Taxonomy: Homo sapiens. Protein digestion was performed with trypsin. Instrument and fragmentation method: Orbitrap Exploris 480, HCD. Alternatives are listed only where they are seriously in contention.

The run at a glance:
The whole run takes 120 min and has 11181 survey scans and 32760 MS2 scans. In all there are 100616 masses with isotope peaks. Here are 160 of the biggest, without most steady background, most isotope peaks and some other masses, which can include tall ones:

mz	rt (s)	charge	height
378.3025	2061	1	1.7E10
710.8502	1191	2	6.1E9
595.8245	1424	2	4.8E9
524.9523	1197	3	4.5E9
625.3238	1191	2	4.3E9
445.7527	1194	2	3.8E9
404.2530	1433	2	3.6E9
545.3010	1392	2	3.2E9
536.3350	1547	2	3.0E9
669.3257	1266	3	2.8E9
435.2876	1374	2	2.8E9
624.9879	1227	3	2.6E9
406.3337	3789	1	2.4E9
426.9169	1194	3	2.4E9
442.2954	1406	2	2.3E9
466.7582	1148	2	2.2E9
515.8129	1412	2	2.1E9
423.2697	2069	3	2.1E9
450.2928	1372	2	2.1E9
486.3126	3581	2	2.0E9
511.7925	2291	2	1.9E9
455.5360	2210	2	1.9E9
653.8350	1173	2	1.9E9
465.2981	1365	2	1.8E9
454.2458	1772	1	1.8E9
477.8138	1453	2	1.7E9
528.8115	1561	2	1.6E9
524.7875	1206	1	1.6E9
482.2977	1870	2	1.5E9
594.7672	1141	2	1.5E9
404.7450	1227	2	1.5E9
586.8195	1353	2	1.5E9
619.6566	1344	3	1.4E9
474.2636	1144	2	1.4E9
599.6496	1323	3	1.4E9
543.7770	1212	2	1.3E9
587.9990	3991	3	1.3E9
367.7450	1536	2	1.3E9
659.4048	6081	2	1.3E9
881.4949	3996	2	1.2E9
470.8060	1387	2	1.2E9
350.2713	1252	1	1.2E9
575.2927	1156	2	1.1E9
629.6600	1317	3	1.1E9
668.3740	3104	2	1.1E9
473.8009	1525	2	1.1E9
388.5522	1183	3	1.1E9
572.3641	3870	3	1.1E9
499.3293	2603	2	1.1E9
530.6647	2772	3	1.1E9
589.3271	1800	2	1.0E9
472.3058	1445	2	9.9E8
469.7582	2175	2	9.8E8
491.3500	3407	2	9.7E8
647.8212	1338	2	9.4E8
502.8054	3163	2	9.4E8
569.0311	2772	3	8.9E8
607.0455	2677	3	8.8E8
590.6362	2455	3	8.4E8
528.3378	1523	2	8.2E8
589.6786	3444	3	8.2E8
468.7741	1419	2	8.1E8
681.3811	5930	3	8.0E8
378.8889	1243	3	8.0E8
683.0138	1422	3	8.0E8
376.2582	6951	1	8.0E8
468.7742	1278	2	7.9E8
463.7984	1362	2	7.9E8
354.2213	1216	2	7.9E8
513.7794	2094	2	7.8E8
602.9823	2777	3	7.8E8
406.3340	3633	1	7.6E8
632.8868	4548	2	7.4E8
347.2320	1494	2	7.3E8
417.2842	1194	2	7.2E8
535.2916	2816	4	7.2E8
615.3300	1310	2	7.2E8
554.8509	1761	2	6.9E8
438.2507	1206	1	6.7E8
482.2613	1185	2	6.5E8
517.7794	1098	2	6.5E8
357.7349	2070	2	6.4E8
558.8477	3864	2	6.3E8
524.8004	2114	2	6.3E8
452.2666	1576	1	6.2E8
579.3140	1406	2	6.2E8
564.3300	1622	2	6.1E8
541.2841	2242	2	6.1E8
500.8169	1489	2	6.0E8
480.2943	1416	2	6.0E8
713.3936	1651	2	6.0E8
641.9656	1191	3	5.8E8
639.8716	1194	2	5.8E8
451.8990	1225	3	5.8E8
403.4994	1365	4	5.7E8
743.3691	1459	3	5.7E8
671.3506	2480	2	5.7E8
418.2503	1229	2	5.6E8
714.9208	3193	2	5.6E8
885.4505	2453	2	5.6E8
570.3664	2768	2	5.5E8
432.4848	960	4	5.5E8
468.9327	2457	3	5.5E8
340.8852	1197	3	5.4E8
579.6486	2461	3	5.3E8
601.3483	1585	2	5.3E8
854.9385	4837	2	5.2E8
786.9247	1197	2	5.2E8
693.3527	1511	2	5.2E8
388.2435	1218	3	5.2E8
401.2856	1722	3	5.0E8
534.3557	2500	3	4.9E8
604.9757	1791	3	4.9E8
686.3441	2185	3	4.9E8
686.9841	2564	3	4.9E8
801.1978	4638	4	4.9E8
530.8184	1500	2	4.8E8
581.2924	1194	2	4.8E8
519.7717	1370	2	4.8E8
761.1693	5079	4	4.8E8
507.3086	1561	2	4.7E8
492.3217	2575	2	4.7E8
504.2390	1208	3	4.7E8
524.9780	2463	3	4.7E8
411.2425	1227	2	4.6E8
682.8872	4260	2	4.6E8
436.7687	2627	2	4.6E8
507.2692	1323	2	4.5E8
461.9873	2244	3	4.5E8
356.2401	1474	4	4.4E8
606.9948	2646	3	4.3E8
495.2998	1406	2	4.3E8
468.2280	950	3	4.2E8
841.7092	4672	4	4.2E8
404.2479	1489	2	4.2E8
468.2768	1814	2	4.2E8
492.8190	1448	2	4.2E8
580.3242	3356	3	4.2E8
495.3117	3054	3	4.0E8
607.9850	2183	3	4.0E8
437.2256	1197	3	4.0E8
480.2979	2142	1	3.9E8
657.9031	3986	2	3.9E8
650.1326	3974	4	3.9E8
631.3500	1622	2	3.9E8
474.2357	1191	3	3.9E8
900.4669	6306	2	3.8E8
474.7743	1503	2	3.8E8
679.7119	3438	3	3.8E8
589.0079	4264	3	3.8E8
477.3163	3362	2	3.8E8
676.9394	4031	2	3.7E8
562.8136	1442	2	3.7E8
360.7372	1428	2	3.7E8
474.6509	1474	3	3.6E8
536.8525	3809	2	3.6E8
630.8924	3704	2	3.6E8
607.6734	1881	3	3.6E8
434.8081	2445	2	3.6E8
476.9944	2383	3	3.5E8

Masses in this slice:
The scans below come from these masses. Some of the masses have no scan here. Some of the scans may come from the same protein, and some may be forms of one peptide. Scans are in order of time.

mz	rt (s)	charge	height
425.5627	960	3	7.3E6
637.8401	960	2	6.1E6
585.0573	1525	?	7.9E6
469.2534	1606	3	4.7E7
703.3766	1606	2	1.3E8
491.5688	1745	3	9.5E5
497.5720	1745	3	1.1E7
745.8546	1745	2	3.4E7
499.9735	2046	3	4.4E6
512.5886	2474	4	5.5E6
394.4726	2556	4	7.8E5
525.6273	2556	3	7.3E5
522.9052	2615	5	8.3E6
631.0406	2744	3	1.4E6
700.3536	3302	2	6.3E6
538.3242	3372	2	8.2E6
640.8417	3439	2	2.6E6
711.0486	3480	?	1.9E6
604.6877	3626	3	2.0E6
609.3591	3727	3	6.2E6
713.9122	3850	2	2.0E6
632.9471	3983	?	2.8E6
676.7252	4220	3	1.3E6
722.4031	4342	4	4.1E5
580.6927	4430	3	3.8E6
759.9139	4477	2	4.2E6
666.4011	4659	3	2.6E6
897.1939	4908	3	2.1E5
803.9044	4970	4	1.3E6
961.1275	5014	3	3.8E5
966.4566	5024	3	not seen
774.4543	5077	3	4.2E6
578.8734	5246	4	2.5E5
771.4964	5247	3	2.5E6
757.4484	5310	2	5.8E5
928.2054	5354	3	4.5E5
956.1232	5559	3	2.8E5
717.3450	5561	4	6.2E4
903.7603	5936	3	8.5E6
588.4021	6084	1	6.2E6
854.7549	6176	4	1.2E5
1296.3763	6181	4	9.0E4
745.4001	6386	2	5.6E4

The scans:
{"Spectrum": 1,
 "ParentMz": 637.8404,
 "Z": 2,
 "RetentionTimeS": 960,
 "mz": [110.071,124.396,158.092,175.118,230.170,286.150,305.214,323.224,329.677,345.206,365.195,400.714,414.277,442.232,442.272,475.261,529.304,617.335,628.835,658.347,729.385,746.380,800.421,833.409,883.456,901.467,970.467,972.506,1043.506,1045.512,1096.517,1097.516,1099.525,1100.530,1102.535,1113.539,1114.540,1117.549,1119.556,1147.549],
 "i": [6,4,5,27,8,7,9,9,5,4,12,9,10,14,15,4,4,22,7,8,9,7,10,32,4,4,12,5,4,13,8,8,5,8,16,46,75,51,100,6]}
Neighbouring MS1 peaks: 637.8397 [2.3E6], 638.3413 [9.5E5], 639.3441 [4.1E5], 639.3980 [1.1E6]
Top candidate: [+304.2071]-HSEAATAQR, very high, 99%
Fragment assignments: y1 (175.12), y4 (475.26), y6 (617.34), y7 (746.38), y8 (833.41), b1 (442.27), b2 (529.30), b3 (658.35), b4 (729.39), b4++ (365.20), b5 (800.42), b5++ (400.71), b6 (901.47), b7 (972.51), y1-NH3 (158.09), y2-NH3 (286.15), b6-H2O (883.46), b6-H2O++ (442.23), a1 (414.28), parent-H2O++ (628.84), imm H (110.07), intact tag (305.21)

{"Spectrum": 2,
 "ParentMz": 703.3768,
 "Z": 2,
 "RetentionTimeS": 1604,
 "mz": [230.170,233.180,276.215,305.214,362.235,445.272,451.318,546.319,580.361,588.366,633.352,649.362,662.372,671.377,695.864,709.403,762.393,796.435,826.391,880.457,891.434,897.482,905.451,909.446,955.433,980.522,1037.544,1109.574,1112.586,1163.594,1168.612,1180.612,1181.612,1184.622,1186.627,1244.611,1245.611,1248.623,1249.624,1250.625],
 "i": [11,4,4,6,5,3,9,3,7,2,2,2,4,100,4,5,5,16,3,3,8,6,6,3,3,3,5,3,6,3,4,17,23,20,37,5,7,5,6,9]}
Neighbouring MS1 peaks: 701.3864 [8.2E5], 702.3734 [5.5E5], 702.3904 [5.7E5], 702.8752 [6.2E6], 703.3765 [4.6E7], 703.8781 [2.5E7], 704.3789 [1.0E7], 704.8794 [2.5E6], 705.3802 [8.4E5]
Top candidate: [+304.2071]-GM[+15.9949]TSEEK[+304.2071], very high, 99%
Fragment assignments: y1 (451.32), y2 (580.36), y3 (709.40), y4 (796.44), y5 (897.48), b1 (362.24), b5 (826.39), b6 (955.43), y5-NH3 (880.46), y6-CH4SO (980.52), b2-CH4SO (445.27), b3-CH4SO (546.32), b4-CH4SO (633.35), b5-CH4SO (762.39), b6-CH4SO (891.43), parent-CH4SO++ (671.38), intact tag (305.21)

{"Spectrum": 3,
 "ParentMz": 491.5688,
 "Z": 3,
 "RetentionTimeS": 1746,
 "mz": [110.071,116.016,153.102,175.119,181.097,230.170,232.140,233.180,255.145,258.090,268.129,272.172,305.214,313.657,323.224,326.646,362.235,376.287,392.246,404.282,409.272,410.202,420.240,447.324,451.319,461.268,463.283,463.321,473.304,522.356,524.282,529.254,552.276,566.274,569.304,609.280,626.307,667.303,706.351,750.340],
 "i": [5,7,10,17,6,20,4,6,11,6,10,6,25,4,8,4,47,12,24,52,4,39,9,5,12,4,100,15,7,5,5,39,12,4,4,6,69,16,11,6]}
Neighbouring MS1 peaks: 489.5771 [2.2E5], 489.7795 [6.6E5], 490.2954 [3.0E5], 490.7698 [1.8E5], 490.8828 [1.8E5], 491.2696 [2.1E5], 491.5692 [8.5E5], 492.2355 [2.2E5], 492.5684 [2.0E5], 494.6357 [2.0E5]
Top candidate: [+304.2071]-SC[+57.0215]DT[-18.0106]PPPC[+57.0215]PR, high, 90%
Fragment assignments: y1 (175.12), y2 (272.17), y4 (529.25), y5 (626.31), y5++ (313.66), b1 (392.25), b2 (552.28), b3 (667.30), b4 (750.34), y2-NH3 (255.15), y5-NH3 (609.28), a2 (524.28), intact tag (305.21)

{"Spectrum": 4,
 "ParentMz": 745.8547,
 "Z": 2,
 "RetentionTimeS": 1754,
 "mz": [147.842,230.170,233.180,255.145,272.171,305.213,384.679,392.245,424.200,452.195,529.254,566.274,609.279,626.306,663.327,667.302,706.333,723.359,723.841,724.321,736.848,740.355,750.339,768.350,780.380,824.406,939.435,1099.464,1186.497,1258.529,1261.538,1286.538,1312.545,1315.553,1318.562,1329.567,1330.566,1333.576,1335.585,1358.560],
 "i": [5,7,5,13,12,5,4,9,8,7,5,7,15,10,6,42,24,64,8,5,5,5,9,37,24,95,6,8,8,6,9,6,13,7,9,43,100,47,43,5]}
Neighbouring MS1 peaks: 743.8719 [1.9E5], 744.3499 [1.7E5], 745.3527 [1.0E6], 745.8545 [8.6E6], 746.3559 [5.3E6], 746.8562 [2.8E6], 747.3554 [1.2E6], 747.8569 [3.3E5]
Compared with scan 3, the neutral mass is about 18.01 Da heavier. Recurring here: scan 3's b1, b3, y2, y4 and y5. Moved by the same mass: that scan's b4 to 768.35.
Top candidate: [+304.2071]-SC[+57.0215]DTPPPC[+57.0215]PR, very high, 99%
Fragment assignments: y2 (272.17), y4 (529.25), y5 (626.31), y6 (723.36), y7 (824.41), y8 (939.44), y9 (1099.46), b1 (392.25), b3 (667.30), b4 (768.35), y2-NH3 (255.15), y5-NH3 (609.28), y6-NH3 (706.33), b4-H2O (750.34), a4 (740.36), parent-H2O++ (736.85), internal PPPC[+57.0215] (452.20), intact tag (305.21)

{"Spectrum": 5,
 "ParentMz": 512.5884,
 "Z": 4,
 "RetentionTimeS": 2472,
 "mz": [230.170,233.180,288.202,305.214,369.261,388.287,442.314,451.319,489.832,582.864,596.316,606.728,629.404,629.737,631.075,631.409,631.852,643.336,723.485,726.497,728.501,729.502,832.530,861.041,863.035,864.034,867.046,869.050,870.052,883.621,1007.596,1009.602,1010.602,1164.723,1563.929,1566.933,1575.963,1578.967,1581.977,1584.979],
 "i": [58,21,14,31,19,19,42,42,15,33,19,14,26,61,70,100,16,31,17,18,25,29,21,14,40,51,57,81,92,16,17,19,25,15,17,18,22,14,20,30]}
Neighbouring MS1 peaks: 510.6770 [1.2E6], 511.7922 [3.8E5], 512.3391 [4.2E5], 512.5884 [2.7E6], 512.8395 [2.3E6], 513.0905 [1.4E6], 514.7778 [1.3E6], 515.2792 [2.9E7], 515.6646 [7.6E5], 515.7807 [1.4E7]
Top candidate: [+304.2071]-K[+304.2071]LQAN[+0.9840]K[+304.2071]K[+304.2071], moderate, 65%
Fragment assignments: y1 (451.32), y2 (883.62), y2++ (442.31), b1++ (369.26), b3++ (489.83), b5 (1164.72), b5++ (582.86), intact tag (305.21)

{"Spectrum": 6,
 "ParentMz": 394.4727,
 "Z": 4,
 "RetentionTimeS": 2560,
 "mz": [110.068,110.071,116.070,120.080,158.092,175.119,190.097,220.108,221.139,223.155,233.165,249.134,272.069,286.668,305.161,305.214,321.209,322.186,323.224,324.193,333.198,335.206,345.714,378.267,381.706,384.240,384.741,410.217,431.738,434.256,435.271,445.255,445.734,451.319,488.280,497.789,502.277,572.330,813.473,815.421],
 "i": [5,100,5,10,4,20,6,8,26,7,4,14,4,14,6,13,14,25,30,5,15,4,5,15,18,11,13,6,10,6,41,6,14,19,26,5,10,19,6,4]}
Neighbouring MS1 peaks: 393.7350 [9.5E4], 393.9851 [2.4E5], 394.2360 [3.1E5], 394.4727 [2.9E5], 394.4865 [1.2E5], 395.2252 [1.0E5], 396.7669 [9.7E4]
Top candidate: [+304.2071]-Q[+0.9840]GRN[+0.9840]GAIHIFR, very high, 99%
Fragment assignments: y1 (175.12), y2 (322.19), y3 (435.27), y4 (572.33), y4++ (286.67), y7 (813.47), b1 (434.26), b3++ (324.19), b4++ (381.71), b5++ (410.22), b6++ (445.73), b7++ (502.28), y1-NH3 (158.09), y2-NH3 (305.16), imm H (110.07), imm F (120.08), intact tag (305.21)

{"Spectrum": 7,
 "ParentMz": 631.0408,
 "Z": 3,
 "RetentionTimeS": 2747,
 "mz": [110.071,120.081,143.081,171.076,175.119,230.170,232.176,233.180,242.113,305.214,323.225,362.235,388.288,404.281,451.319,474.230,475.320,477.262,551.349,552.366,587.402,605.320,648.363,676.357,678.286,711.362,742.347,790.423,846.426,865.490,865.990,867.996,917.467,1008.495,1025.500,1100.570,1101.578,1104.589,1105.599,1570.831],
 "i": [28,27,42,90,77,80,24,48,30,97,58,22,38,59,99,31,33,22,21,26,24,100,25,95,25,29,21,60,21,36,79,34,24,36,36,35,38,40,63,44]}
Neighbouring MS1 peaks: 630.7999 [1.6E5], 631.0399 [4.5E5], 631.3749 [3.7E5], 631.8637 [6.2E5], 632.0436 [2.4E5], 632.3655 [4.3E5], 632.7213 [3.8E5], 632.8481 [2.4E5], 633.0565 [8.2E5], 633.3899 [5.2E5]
Top candidate: [+304.2071]-VAAEDW[+31.9898]K[+304.2071]K[+304.2071], high, 90%
Fragment assignments: y1 (451.32), y3++ (551.35), b1 (404.28), b2 (475.32), b5 (790.42), b6 (1008.50), intact tag (305.21)

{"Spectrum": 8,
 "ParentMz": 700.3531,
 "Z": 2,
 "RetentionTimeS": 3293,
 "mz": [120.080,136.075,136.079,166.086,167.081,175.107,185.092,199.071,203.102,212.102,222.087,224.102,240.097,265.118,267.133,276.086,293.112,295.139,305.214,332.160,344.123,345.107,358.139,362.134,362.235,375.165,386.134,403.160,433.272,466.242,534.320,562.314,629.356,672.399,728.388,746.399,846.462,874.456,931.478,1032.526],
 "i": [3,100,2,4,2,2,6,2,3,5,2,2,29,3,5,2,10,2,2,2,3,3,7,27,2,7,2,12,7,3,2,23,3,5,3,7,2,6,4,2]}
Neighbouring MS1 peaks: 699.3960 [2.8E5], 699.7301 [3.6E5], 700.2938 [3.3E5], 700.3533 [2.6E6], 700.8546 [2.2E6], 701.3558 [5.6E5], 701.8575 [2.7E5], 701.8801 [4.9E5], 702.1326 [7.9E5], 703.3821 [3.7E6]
Top candidate: [+304.2071]-QEPSQGTTTF, very high, 99%
Fragment assignments: y1 (166.09), y2 (267.13), b1 (433.27), b2 (562.31), b4 (746.40), b5 (874.46), b6 (931.48), b7 (1032.53), b4-H2O (728.39), a2 (534.32), a5 (846.46), imm F (120.08), intact tag (305.21)

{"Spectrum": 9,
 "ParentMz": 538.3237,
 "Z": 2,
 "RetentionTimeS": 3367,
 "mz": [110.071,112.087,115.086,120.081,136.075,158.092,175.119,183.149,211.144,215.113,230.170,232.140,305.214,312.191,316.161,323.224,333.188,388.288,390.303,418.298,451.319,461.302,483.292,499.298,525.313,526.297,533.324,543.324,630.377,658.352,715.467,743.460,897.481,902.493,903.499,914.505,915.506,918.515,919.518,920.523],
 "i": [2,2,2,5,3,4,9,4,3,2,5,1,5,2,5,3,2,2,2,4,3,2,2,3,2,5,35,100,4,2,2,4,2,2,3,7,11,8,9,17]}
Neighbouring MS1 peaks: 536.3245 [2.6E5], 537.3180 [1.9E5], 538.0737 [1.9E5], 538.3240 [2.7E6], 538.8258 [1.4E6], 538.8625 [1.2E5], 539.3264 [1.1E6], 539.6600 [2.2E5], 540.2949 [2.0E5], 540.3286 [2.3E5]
Top candidate: [+304.2071]-LDPITGR, very high, 99%
Fragment assignments: y1 (175.12), y2 (232.14), y3 (333.19), y5 (543.32), y6 (658.35), b1 (418.30), b2 (533.32), b3 (630.38), b4 (743.46), y1-NH3 (158.09), y2-NH3 (215.11), y3-NH3 (316.16), y5-H2O (525.31), y5-NH3 (526.30), a1 (390.30), a4 (715.47), internal PI-CO (183.15), internal PI (211.14), internal PIT (312.19), imm R-NH3 (112.09), intact tag (305.21)

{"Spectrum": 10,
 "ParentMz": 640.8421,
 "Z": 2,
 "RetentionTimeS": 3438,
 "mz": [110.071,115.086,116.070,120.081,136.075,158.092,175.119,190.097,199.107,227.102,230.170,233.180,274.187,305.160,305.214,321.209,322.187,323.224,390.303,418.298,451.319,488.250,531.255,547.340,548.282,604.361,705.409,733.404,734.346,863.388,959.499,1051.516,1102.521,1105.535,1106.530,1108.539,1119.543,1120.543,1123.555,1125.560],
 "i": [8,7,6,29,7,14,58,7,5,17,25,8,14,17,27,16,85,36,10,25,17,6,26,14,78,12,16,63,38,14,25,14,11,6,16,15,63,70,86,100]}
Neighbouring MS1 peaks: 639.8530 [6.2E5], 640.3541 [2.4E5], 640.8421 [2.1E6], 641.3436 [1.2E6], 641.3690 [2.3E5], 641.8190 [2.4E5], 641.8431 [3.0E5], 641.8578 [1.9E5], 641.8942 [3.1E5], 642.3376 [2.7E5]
Top candidate: [+304.2071]-IEGEPEFR, very high, 99%
Fragment assignments: y1 (175.12), y2 (322.19), y4 (548.28), y6 (734.35), y7 (863.39), b1 (418.30), b2 (547.34), b3 (604.36), b4 (733.40), b6 (959.50), y1-NH3 (158.09), y2-NH3 (305.16), y4-NH3 (531.26), a1 (390.30), a4 (705.41), internal EP-CO (199.11), internal EP (227.10), imm F (120.08), intact tag (305.21)

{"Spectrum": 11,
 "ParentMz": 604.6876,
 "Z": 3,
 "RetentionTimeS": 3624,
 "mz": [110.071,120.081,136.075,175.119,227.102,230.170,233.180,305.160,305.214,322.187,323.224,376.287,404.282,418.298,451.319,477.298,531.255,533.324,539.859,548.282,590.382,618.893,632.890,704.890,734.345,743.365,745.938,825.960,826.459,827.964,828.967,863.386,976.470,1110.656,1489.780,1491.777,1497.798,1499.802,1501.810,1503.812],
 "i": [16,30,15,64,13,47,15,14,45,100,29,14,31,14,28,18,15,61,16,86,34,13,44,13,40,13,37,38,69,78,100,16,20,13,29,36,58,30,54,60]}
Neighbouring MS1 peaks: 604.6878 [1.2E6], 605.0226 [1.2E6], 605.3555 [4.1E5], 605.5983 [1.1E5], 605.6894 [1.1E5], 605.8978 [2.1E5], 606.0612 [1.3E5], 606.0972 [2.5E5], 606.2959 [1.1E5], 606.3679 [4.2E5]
Compared with scan 10, the neutral mass is about 531.37 Da heavier. Recurring here: that scan's y1, y2, y4, y6 and y7.
Top candidate: [+304.2071]-VK[+304.2071]IEGEPEFR, very high, 99%
Fragment assignments: y1 (175.12), y2 (322.19), y4 (548.28), y6 (734.35), y7 (863.39), y8 (976.47), y9++ (704.89), b1 (404.28), b4++ (539.86), b6++ (632.89), b8++ (745.94), y2-NH3 (305.16), y4-NH3 (531.26), a1 (376.29), imm F (120.08), intact tag (305.21)

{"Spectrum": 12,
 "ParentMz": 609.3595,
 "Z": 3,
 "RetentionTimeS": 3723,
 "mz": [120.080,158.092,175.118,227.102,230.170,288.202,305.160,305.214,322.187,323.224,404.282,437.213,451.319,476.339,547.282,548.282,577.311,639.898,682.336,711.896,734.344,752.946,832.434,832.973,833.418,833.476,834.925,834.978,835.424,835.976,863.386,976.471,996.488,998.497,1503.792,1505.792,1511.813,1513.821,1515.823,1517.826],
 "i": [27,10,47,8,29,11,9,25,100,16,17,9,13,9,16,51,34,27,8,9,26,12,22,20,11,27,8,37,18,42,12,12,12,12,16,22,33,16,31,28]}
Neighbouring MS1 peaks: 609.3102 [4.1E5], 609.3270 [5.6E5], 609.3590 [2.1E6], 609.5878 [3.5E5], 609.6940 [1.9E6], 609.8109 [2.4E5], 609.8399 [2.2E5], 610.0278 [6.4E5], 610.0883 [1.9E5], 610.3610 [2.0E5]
Top candidate: [+304.2071]-VK[+304.2071]IE[+14.0157]GEPEFR, low, 45%
Fragment assignments: y1 (175.12), y2 (322.19), y4 (548.28), y6 (734.34), y9++ (711.90), b1 (404.28), b6++ (639.90), b8++ (752.95), y1-NH3 (158.09), y2-NH3 (305.16), imm F (120.08), intact tag (305.21)

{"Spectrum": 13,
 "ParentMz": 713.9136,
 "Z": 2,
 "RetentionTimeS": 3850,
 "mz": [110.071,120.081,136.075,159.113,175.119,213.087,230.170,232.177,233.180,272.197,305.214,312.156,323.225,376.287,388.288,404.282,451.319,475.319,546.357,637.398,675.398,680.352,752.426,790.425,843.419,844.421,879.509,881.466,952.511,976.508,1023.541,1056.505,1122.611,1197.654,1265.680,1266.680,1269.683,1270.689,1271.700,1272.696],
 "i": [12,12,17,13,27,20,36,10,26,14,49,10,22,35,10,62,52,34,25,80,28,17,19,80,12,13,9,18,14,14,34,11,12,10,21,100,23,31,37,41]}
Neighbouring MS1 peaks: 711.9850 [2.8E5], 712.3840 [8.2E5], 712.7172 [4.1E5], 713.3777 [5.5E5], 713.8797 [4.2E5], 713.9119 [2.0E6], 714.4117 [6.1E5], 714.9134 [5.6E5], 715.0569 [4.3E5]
Against scan 7, this peptide measures about 464.29 Da lighter. Shared peaks include that scan's b1, b2, b5 and y1.
Top candidate: [+304.2071]-VAAEDWK[+304.2071], very high, 99%
Fragment assignments: y1 (451.32), y2 (637.40), y3 (752.43), y4 (881.47), y5 (952.51), y6 (1023.54), b1 (404.28), b2 (475.32), b3 (546.36), b4 (675.40), b5 (790.43), b6 (976.51), a1 (376.29), intact tag (305.21)

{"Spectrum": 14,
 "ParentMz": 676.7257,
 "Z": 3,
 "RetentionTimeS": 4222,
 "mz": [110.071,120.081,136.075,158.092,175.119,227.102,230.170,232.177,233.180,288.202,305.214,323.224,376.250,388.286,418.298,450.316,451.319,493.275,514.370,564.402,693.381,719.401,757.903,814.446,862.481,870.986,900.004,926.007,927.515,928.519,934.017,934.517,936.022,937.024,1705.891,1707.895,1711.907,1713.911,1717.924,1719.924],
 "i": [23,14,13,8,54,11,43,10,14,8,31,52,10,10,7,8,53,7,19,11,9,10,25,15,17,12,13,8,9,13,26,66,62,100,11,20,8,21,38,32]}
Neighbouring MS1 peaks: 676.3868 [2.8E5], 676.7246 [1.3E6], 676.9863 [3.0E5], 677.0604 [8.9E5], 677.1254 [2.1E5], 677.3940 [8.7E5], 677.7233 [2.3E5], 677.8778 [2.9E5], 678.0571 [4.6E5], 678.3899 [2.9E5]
Top candidate: [+304.2071]-GMTSE[+14.0157]EK[+304.2071]EILIR, very low, 20%; or [+304.2071]-GMTSEE[+14.0157]K[+304.2071]EILIR, very low, 20%
These differ only in where the modification sits.
Fragment assignments (first sequence): y1 (175.12), y2 (288.20), y4 (514.37), b2 (493.28), b7++ (693.38), b8++ (757.90), b9++ (814.45), b10++ (870.99), y1-NH3 (158.09), b10-NH3++ (862.48), intact tag (305.21)

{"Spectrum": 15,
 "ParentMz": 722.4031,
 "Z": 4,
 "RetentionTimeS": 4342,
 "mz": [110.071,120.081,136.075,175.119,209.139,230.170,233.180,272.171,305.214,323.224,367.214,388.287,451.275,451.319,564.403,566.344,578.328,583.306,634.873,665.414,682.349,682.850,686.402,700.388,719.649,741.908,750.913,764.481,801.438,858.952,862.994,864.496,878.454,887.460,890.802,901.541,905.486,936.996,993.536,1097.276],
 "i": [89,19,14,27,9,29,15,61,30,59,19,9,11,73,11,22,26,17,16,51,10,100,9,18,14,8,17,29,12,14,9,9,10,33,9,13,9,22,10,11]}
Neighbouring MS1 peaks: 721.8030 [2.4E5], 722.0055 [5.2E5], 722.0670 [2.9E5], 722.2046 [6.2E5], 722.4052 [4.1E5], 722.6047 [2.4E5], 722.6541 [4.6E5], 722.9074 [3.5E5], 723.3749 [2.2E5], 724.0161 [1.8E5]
Top candidate: [+304.2071]-SK[+304.2071]ESDIMTTN[+0.9840]GVIHVVDK[+304.2071], very high, 98%
Fragment assignments: y1 (451.32), y2 (566.34), y3 (665.41), y4 (764.48), y5 (901.54), y5++ (451.28), b5++ (578.33), b6++ (634.87), b7++ (700.39), b8++ (750.91), b9++ (801.44), b10++ (858.95), b11++ (887.46), b12++ (937.00), b13++ (993.54), b8-H2O++ (741.91), b11-H2O++ (878.45), imm H (110.07), intact tag (305.21)

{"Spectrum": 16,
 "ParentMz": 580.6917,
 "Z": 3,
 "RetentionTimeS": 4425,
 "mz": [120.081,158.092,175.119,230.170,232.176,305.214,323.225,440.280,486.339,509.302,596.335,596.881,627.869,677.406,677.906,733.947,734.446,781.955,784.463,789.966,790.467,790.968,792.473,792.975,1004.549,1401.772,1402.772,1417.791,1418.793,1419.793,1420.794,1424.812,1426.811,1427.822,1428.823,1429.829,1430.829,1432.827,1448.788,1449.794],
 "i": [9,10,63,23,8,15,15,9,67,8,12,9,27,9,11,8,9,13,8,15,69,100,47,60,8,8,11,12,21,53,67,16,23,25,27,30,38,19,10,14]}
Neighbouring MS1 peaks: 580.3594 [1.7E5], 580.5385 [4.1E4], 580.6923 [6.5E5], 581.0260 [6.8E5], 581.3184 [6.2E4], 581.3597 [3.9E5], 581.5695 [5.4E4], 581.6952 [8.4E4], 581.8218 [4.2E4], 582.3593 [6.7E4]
Top candidate: no peptide assigned

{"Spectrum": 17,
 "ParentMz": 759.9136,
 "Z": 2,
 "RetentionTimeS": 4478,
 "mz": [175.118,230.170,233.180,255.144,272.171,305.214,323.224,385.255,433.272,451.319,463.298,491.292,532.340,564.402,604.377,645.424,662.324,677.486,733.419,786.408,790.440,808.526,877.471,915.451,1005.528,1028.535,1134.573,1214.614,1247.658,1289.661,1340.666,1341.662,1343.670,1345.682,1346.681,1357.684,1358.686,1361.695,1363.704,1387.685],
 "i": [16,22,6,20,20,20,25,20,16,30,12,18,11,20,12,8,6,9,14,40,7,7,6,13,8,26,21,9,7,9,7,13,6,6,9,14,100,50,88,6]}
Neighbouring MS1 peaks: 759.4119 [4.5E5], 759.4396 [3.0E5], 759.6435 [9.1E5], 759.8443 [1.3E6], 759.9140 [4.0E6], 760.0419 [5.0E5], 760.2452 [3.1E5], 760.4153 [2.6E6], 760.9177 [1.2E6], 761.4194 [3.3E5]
Top candidate: [+304.2071]-WLQ[+0.9840]GSQELPR, very high, 99%
Fragment assignments: y1 (175.12), y2 (272.17), y3 (385.26), y7 (786.41), y8 (915.45), y9 (1028.54), b1 (491.29), b2 (604.38), b3 (733.42), b4 (790.44), b5 (877.47), b6 (1005.53), b7 (1134.57), b8 (1247.66), y2-NH3 (255.14), a1 (463.30), intact tag (305.21)

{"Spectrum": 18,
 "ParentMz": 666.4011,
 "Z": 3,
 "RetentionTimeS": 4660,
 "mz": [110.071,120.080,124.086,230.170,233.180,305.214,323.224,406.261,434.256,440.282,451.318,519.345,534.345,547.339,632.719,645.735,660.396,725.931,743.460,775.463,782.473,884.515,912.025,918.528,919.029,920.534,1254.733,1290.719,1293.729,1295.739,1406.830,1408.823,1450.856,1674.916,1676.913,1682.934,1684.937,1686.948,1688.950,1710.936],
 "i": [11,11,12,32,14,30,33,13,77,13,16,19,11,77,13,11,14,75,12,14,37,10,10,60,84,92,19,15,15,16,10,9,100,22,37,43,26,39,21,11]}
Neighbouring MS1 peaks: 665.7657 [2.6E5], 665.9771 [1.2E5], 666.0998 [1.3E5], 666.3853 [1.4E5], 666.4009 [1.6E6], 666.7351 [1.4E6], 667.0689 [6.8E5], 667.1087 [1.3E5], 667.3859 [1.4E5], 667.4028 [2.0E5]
Top candidate: no peptide assigned

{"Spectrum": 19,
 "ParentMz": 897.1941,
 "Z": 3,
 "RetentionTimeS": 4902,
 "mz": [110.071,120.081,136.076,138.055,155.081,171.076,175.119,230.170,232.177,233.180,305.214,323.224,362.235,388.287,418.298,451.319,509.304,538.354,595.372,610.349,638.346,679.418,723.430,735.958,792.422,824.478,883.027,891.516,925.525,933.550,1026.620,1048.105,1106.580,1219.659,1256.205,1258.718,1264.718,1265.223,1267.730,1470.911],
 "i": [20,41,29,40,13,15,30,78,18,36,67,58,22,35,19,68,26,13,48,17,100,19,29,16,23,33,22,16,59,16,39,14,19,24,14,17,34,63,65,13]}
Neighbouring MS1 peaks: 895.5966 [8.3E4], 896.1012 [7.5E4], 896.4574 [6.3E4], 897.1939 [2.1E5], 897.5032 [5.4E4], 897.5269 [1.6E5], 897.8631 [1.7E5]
Top candidate: [+304.2071]-GFEPGVTNILK[+304.2071]TTQGSK[+304.2071], very high, 99%
Fragment assignments: y1 (451.32), y2 (538.35), y3 (595.37), y4 (723.43), y5 (824.48), y6 (925.53), y7++ (679.42), y8 (1470.91), y8++ (735.96), y14++ (1026.62), b1 (362.24), b2 (509.30), b3 (638.35), b5 (792.42), b8 (1106.58), b9 (1219.66), b11++ (883.03), b12++ (933.55), b14++ (1048.11), a3 (610.35), parent-NH3+++ (891.52), internal PG (155.08), imm F (120.08), intact tag (305.21)

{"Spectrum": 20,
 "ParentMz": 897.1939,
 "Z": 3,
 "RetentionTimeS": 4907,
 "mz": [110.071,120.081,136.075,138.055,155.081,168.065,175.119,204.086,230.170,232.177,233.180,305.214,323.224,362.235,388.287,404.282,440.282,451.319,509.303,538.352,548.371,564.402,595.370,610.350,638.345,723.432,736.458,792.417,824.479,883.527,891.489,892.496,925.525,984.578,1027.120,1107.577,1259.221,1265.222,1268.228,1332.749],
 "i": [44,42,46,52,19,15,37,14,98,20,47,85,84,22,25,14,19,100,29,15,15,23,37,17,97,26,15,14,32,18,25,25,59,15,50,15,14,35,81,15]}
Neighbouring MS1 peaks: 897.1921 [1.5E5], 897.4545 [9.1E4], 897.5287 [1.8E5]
The same precursor as scan 19 and at about the same time. Shared peaks include that scan's b3, b5, y1, y2, y3, y4, y5 and y6.
Top candidate: [+304.2071]-GFEPGVTNILK[+304.2071]TTQGSK[+304.2071], very high, 99%
Fragment assignments: y1 (451.32), y2 (538.35), y3 (595.37), y4 (723.43), y5 (824.48), y6 (925.53), b1 (362.24), b2 (509.30), b3 (638.35), b5 (792.42), b6 (891.49), b10 (1332.75), a3 (610.35), imm F (120.08), intact tag (305.21), b6 iso1 (892.50)

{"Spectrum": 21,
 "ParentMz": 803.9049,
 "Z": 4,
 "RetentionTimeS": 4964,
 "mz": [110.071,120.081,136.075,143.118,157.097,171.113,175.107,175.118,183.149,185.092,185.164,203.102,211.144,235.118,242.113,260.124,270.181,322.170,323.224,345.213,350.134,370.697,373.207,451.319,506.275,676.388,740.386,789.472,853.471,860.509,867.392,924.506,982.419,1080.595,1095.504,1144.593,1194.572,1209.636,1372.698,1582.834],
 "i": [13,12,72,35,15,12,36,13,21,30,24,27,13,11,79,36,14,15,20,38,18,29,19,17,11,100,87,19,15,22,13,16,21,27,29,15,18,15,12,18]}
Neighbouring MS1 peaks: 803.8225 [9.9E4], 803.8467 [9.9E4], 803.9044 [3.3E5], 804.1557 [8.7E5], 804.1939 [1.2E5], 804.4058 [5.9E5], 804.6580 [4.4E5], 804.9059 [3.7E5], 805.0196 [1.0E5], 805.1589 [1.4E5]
Top candidate: no confident match

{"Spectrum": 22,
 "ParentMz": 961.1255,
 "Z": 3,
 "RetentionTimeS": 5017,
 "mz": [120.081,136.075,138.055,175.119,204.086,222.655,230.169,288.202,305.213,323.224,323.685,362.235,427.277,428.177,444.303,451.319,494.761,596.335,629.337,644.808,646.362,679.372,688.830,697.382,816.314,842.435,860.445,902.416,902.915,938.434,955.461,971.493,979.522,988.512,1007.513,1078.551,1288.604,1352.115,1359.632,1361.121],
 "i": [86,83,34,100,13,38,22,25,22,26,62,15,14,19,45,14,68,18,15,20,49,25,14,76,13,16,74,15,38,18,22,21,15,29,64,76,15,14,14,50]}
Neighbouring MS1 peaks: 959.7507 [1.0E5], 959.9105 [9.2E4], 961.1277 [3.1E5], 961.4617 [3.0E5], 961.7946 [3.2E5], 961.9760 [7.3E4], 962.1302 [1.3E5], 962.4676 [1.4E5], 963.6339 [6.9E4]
Top candidate: [+304.2071]-GSFTYFAPSNEAW[+15.9949]DNLDSDIRR, moderate, 70%
Fragment assignments: y1 (175.12), y3 (444.30), y3++ (222.66), y5 (646.36), y5++ (323.69), y8 (988.51), y8++ (494.76), y11++ (688.83), y15++ (902.42), b1 (362.24), b3 (596.34), b4 (697.38), b5 (860.45), b6 (1007.51), b7 (1078.55), y3-NH3 (427.28), y5-NH3 (629.34), y8-NH3 (971.49), b4-H2O (679.37), b5-H2O (842.44), a6 (979.52), internal PSNE (428.18), imm F (120.08), imm Y (136.08), intact tag (305.21)

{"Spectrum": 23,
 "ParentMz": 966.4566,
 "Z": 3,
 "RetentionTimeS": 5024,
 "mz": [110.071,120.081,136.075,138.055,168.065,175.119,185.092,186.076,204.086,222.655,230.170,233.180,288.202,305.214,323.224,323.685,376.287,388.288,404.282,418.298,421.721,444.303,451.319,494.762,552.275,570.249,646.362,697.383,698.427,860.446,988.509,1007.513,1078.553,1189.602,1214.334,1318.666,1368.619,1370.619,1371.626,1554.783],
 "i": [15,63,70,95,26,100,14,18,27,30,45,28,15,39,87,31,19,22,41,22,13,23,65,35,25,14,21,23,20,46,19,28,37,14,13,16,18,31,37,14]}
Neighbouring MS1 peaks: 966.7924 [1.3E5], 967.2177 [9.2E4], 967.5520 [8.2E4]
Top candidate: [+304.2071]-GSFTYFAPSNEAW[+31.9898]DNLDSDIRR, very low, 35%
Fragment assignments: y1 (175.12), y3 (444.30), y3++ (222.66), y5 (646.36), y5++ (323.69), y8 (988.51), y8++ (494.76), y9++ (552.28), b4 (697.38), b5 (860.45), b6 (1007.51), b7 (1078.55), internal PS (185.09), imm F (120.08), imm Y (136.08), intact tag (305.21)

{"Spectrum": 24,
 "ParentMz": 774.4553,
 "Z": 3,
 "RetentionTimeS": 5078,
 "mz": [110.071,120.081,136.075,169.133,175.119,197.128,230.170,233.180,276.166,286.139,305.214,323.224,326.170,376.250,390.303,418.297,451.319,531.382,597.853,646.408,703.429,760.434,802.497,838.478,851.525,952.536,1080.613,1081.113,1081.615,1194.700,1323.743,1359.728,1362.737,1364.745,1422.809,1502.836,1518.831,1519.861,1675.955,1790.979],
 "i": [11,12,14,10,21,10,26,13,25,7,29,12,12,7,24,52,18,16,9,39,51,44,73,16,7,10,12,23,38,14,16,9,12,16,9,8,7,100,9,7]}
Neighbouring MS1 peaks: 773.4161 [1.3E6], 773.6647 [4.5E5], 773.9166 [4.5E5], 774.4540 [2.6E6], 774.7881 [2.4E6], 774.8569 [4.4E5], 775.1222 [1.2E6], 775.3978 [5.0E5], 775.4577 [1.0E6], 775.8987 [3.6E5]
Top candidate: [+304.2071]-IIDGVPVEITEK[+304.2071]E[+14.0157]TR, high, 85%
Fragment assignments: y1 (175.12), y2 (276.17), y4 (851.53), y6 (1081.62), y7 (1194.70), y7++ (597.85), y8 (1323.74), y9 (1422.81), y10 (1519.86), y10++ (760.43), y12 (1675.96), y12++ (838.48), y13 (1790.98), y14++ (952.54), b1 (418.30), b2 (531.38), b3 (646.41), b4 (703.43), b5 (802.50), y10-NH3 (1502.84), a1 (390.30), internal VP-CO (169.13), internal VP (197.13), internal IDG (286.14), internal PVE (326.17), intact tag (305.21)

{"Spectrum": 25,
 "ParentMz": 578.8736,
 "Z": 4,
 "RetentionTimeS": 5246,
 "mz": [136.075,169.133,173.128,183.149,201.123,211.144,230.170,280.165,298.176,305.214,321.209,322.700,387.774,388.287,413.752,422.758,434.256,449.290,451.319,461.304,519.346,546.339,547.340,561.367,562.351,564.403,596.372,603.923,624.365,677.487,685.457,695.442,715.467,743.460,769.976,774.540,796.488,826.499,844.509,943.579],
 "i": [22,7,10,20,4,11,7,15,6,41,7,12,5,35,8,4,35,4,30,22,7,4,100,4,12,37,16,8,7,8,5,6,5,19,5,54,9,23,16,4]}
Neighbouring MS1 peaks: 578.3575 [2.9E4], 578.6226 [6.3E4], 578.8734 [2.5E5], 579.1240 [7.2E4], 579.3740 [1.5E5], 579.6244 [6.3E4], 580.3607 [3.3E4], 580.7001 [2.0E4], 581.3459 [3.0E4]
Top candidate: [+304.2071]-EIPVTVYK[+304.2071]PIIK[+304.2071], very high, 99%
Fragment assignments: y1 (451.32), y2 (564.40), y3 (677.49), y4 (774.54), y4++ (387.77), y5++ (603.92), y6++ (685.46), b1 (434.26), b2 (547.34), b4 (743.46), b5 (844.51), b6 (943.58), b8++ (769.98), b5-H2O (826.50), a2 (519.35), a4 (715.47), internal VT-CO (173.13), internal IP-CO (183.15), internal VT (201.12), internal IP (211.14), internal PVT-H2O (280.17), internal PVT (298.18), internal YK[+304.2071] (596.37), internal VYK[+304.2071] (695.44), internal TVYK[+304.2071] (796.49), imm Y (136.08), intact tag (305.21)

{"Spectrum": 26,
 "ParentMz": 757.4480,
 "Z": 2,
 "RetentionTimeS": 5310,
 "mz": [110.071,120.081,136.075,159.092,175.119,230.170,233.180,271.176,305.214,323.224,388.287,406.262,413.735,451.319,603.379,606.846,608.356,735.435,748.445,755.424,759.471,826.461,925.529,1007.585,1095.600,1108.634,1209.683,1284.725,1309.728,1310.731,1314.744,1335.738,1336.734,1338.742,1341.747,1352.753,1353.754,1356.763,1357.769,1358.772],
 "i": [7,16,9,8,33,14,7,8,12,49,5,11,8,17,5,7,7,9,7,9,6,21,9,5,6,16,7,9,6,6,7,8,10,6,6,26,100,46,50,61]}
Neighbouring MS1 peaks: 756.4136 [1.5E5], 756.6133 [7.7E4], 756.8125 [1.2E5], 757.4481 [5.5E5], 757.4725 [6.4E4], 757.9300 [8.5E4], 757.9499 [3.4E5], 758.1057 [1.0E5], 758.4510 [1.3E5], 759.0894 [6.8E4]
Top candidate: [+304.2071]-TTTFAVTSILR, very high, 99%
Fragment assignments: y1 (175.12), y7 (759.47), y9 (1007.59), y10 (1108.63), b1 (406.26), b3 (608.36), b4 (755.42), b5 (826.46), b6 (925.53), y2-NH3 (271.18), b8-H2O (1095.60), parent-H2O++ (748.45), imm F (120.08), intact tag (305.21)

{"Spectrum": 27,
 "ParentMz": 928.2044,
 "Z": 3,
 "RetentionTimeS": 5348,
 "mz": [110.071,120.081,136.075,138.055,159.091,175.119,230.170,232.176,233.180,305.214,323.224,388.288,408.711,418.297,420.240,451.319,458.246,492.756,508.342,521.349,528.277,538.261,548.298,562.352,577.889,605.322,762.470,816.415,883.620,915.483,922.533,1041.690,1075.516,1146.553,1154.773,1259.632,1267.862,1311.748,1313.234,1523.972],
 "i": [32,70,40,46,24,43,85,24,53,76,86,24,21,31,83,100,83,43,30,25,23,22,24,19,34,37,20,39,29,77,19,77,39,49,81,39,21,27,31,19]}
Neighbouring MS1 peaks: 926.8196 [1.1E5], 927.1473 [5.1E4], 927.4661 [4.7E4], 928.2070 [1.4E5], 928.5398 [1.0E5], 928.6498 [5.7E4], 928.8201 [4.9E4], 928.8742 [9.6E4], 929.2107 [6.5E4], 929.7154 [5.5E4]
Top candidate: [+304.2071]-DQGPNVC[+57.0215]ALQQILGTK[+304.2071]K[+304.2071], very high, 99%
Fragment assignments: y1 (451.32), y2 (883.62), y4 (1041.69), y4++ (521.35), y5 (1154.77), y5++ (577.89), y6 (1267.86), y8 (1523.97), b1 (420.24), b2 (548.30), b3 (605.32), b5 (816.42), b6 (915.48), b7 (1075.52), b8 (1146.55), b9 (1259.63), parent-NH3+++ (922.53), intact tag (305.21)

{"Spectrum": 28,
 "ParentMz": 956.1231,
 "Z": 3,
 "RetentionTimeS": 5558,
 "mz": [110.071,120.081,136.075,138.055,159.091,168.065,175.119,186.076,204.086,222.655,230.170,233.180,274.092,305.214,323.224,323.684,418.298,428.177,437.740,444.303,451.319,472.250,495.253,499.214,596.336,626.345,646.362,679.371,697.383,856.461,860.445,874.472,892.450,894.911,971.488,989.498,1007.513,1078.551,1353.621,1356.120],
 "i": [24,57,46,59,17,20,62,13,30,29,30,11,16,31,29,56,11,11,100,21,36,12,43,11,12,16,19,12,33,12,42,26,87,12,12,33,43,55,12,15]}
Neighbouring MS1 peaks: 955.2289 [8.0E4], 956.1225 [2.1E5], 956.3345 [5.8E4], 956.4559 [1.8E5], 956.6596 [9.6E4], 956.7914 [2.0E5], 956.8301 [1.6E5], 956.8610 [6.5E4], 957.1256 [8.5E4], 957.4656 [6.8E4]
Top candidate: [+304.2071]-GSFTYFAPSNEAWDN[+0.9840]LDSDIRR, high, 90%
Fragment assignments: y1 (175.12), y3 (444.30), y3++ (222.66), y5 (646.36), y5++ (323.68), y7 (874.47), y7++ (437.74), y8 (989.50), y8++ (495.25), y15++ (894.91), b3 (596.34), b4 (697.38), b5 (860.45), b6 (1007.51), b7 (1078.55), y7-H2O (856.46), y8-H2O (971.49), b4-H2O (679.37), internal PSNE (428.18), internal SDIR (472.25), internal SFTY (499.21), imm F (120.08), imm Y (136.08), imm W (159.09), intact tag (305.21)

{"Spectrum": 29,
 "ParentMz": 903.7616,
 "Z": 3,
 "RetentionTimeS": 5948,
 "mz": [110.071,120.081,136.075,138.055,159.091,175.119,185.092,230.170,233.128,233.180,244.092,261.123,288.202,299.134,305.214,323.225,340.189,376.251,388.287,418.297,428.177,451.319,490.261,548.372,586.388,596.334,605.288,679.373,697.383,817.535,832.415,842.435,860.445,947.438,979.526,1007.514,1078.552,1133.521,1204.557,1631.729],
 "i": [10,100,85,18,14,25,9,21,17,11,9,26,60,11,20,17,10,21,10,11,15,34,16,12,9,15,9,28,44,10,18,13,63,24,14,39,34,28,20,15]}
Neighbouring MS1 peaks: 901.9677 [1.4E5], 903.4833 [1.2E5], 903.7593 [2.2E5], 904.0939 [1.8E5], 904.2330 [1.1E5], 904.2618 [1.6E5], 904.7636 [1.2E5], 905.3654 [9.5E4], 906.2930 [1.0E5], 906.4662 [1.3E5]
Relative to scan 28, the neutral mass is about 157.08 Da lighter. Recurring here: that scan's b3, b4, b5, b6, b7 and y1. Moved by the same mass: scan 28's y8 to 832.42 (y7 here).
Top candidate: [+304.2071]-GSFTYFAPSNEAWDNLDSDIR, very high, 99%
Fragment assignments: y1 (175.12), y2 (288.20), y4 (490.26), y5 (605.29), y7 (832.42), y8 (947.44), y9 (1133.52), y10 (1204.56), y14 (1631.73), b3 (596.33), b4 (697.38), b5 (860.45), b6 (1007.51), b7 (1078.55), b4-H2O (679.37), b5-H2O (842.44), a6 (979.53), internal PS (185.09), internal NE (244.09), internal PSN (299.13), internal PSNE (428.18), imm F (120.08), imm Y (136.08), imm W (159.09), intact tag (305.21)

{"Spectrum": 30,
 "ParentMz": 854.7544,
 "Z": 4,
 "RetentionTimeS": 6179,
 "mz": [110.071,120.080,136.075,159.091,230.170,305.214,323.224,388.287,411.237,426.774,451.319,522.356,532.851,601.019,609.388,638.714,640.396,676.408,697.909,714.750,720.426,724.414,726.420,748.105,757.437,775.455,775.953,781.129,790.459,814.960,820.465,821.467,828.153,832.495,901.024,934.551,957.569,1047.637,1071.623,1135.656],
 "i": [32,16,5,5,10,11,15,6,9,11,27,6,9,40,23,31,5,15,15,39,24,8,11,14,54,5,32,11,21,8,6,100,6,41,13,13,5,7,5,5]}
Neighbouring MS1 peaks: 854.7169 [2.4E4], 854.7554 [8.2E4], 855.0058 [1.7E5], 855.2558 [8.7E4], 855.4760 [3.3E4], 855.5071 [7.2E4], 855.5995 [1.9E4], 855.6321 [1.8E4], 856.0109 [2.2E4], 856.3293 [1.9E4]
Top candidate: [+304.2071]-K[+304.2071]DIVTNN[+0.9840]GVIHLIDQVLIPDSAK[+304.2071], high, 95%
Fragment assignments: y1 (451.32), y2 (522.36), y3 (609.39), y4 (724.41), y5 (821.47), y5++ (411.24), y6 (934.55), y7 (1047.64), b2++ (426.77), b4++ (532.85), b6++ (640.40), b7++ (697.91), b8++ (726.42), b9++ (775.95), b10++ (832.50), b11++ (901.02), b11+++ (601.02), b12++ (957.57), b12+++ (638.71), b13+++ (676.41), b14++ (1071.62), b14+++ (714.75), b15++ (1135.66), b15+++ (757.44), b16+++ (790.46), b17+++ (828.15), imm H (110.07), intact tag (305.21)

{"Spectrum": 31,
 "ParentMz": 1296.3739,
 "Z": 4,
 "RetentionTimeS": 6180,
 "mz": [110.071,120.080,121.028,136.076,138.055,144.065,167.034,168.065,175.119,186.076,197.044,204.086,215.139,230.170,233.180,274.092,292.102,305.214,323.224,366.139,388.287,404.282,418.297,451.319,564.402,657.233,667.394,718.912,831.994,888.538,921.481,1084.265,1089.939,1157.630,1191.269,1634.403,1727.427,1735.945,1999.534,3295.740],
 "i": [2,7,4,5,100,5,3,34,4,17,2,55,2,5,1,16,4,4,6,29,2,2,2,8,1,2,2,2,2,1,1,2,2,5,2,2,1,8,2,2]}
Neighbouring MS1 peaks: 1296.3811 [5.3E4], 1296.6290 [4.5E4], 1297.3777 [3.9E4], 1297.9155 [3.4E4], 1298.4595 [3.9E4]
Top candidate: [+304.2071]-LSLHRPALEDLLLGSEAN[+1913.6770]LTC[+57.0215]TLTGLR as its M+1 isotope, high, 90%
Fragment assignments: y1 (175.12), y8 (921.48), b1 (418.30), b10++ (718.91), b12++ (831.99), b13++ (888.54), HexNAc fragment (138.06), HexNAc fragment (144.07), HexNAc-2H2O (168.07), HexNAc-H2O (186.08), HexNAc (204.09), NeuAc-H2O (274.09), NeuAc (292.10), HexHexNAc (366.14), HexHexNAcNeuAc (657.23), Y0+++ (1089.94), Y1+++ (1157.63), Y0++ (1634.40), Y1++ (1735.95), Y4++ (1999.53), internal LT (215.14), imm H (110.07), intact tag (305.21)

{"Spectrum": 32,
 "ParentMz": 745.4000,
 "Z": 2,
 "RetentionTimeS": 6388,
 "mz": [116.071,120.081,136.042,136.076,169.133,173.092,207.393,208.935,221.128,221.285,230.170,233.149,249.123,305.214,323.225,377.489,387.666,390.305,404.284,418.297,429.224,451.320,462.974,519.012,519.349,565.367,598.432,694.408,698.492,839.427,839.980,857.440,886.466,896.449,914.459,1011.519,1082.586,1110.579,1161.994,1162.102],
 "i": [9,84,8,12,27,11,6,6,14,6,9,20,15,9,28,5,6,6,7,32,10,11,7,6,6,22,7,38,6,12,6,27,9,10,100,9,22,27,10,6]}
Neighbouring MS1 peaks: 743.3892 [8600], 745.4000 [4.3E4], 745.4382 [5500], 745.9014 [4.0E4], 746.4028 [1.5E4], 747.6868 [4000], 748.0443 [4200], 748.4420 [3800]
Top candidate: [+304.2071]-IFEM[+31.9898]GPVFTL, high, 90%
Fragment assignments: y2 (233.15), b1 (418.30), b2 (565.37), b3 (694.41), b4 (857.44), b5 (914.46), b6 (1011.52), b7 (1110.58), b4-H2O (839.43), b5-H2O (896.45), a1 (390.31), a5 (886.47), a7 (1082.59), internal FT-CO (221.13), internal FT (249.12), imm F (120.08), intact tag (305.21)

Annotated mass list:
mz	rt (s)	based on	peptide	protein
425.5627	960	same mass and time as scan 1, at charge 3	[+304.2071]-HSEAATAQR	HNRNPD
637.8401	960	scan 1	[+304.2071]-HSEAATAQR	HNRNPD
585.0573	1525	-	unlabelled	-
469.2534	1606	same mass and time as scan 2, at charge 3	[+304.2071]-GM[+15.9949]TSEEK[+304.2071]	POSTN
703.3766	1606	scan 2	[+304.2071]-GM[+15.9949]TSEEK[+304.2071]	POSTN
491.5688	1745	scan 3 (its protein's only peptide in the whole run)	[+304.2071]-SC[+57.0215]DT[-18.0106]PPPC[+57.0215]PR	IGHG3 (rests on one peptide)
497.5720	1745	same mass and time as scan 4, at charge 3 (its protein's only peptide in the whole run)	[+304.2071]-SC[+57.0215]DTPPPC[+57.0215]PR	IGHG3 (rests on one peptide)
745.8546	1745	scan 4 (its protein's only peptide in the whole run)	[+304.2071]-SC[+57.0215]DTPPPC[+57.0215]PR	IGHG3 (rests on one peptide)
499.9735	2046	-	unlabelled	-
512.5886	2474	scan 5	[+304.2071]-K[+304.2071]LQAN[+0.9840]K[+304.2071]K[+304.2071] (uncertain)	POSTN, if the peptide is right
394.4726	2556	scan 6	[+304.2071]-Q[+0.9840]GRN[+0.9840]GAIHIFR	POSTN
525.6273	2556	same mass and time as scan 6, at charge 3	[+304.2071]-Q[+0.9840]GRN[+0.9840]GAIHIFR	POSTN
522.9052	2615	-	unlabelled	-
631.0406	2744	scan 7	[+304.2071]-VAAEDW[+31.9898]K[+304.2071]K[+304.2071]	IGHA1 (or a close relative)
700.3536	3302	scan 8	[+304.2071]-QEPSQGTTTF	IGHA1
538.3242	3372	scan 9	[+304.2071]-LDPITGR	HNRNPD
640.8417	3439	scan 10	[+304.2071]-IEGEPEFR	POSTN
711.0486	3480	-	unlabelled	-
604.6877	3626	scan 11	[+304.2071]-VK[+304.2071]IEGEPEFR	POSTN
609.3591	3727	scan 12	[+304.2071]-VK[+304.2071]IE[+14.0157]GEPEFR (only a guess)	POSTN, if the peptide is right
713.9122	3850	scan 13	[+304.2071]-VAAEDWK[+304.2071]	IGHA1 (or a close relative)
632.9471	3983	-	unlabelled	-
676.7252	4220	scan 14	[+304.2071]-GMTSE[+14.0157]EK[+304.2071]EILIR (only a guess)	POSTN, if the peptide is right
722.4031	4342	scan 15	[+304.2071]-SK[+304.2071]ESDIMTTN[+0.9840]GVIHVVDK[+304.2071]	POSTN
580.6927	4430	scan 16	unlabelled	-
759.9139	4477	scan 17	[+304.2071]-WLQ[+0.9840]GSQELPR	IGHA1 (or a close relative)
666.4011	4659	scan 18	unlabelled	-
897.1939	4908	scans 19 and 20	[+304.2071]-GFEPGVTNILK[+304.2071]TTQGSK[+304.2071]	POSTN
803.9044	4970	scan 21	unlabelled	-
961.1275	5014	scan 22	[+304.2071]-GSFTYFAPSNEAW[+15.9949]DNLDSDIRR (uncertain)	POSTN, if the peptide is right
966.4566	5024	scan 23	[+304.2071]-GSFTYFAPSNEAW[+31.9898]DNLDSDIRR (only a guess)	POSTN, if the peptide is right
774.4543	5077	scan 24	[+304.2071]-IIDGVPVEITEK[+304.2071]E[+14.0157]TR	POSTN
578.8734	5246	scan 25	[+304.2071]-EIPVTVYK[+304.2071]PIIK[+304.2071]	a variant or close relative of POSTN
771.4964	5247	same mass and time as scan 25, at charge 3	[+304.2071]-EIPVTVYK[+304.2071]PIIK[+304.2071]	a variant or close relative of POSTN
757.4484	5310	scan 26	[+304.2071]-TTTFAVTSILR	IGHA1
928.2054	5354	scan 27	[+304.2071]-DQGPNVC[+57.0215]ALQQILGTK[+304.2071]K[+304.2071]	POSTN
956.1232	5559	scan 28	[+304.2071]-GSFTYFAPSNEAWDN[+0.9840]LDSDIRR	POSTN
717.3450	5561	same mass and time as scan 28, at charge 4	[+304.2071]-GSFTYFAPSNEAWDN[+0.9840]LDSDIRR	POSTN
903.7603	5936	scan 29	[+304.2071]-GSFTYFAPSNEAWDNLDSDIR	POSTN
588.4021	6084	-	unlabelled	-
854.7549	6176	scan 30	[+304.2071]-K[+304.2071]DIVTNN[+0.9840]GVIHLIDQVLIPDSAK[+304.2071]	POSTN
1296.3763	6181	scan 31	[+304.2071]-LSLHRPALEDLLLGSEAN[+1913.6770]LTC[+57.0215]TLTGLR as its M+1 isotope	IGHA1 (or a close relative)
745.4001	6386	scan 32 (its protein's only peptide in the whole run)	[+304.2071]-IFEM[+31.9898]GPVFTL	MT-CO2 (rests on one peptide)

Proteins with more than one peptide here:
- Scans 1 and 9: 2 peptides of Heterogeneous nuclear ribonucleoprotein D0 (HNRNPD, Q14103). These scans cover residues 86-94 and 130-136 of its 355 residues.
- Scans 2, 6, 10, 11, 15, 19, 20, 24, 25, 27, 28, 29 and 30: 12 peptides of Periostin (POSTN, Q15063) or of its close relatives. Scans 5, 12, 14, 22 and 23 may belong here too.
- Scans 7, 8, 13, 17, 26 and 31: 6 peptides of Immunoglobulin heavy constant alpha 1 (IGHA1, P01876). These scans cover residues 127-153, 264-273 and 283-307 of its 398 residues. 4 of the peptides could also come from a close relative.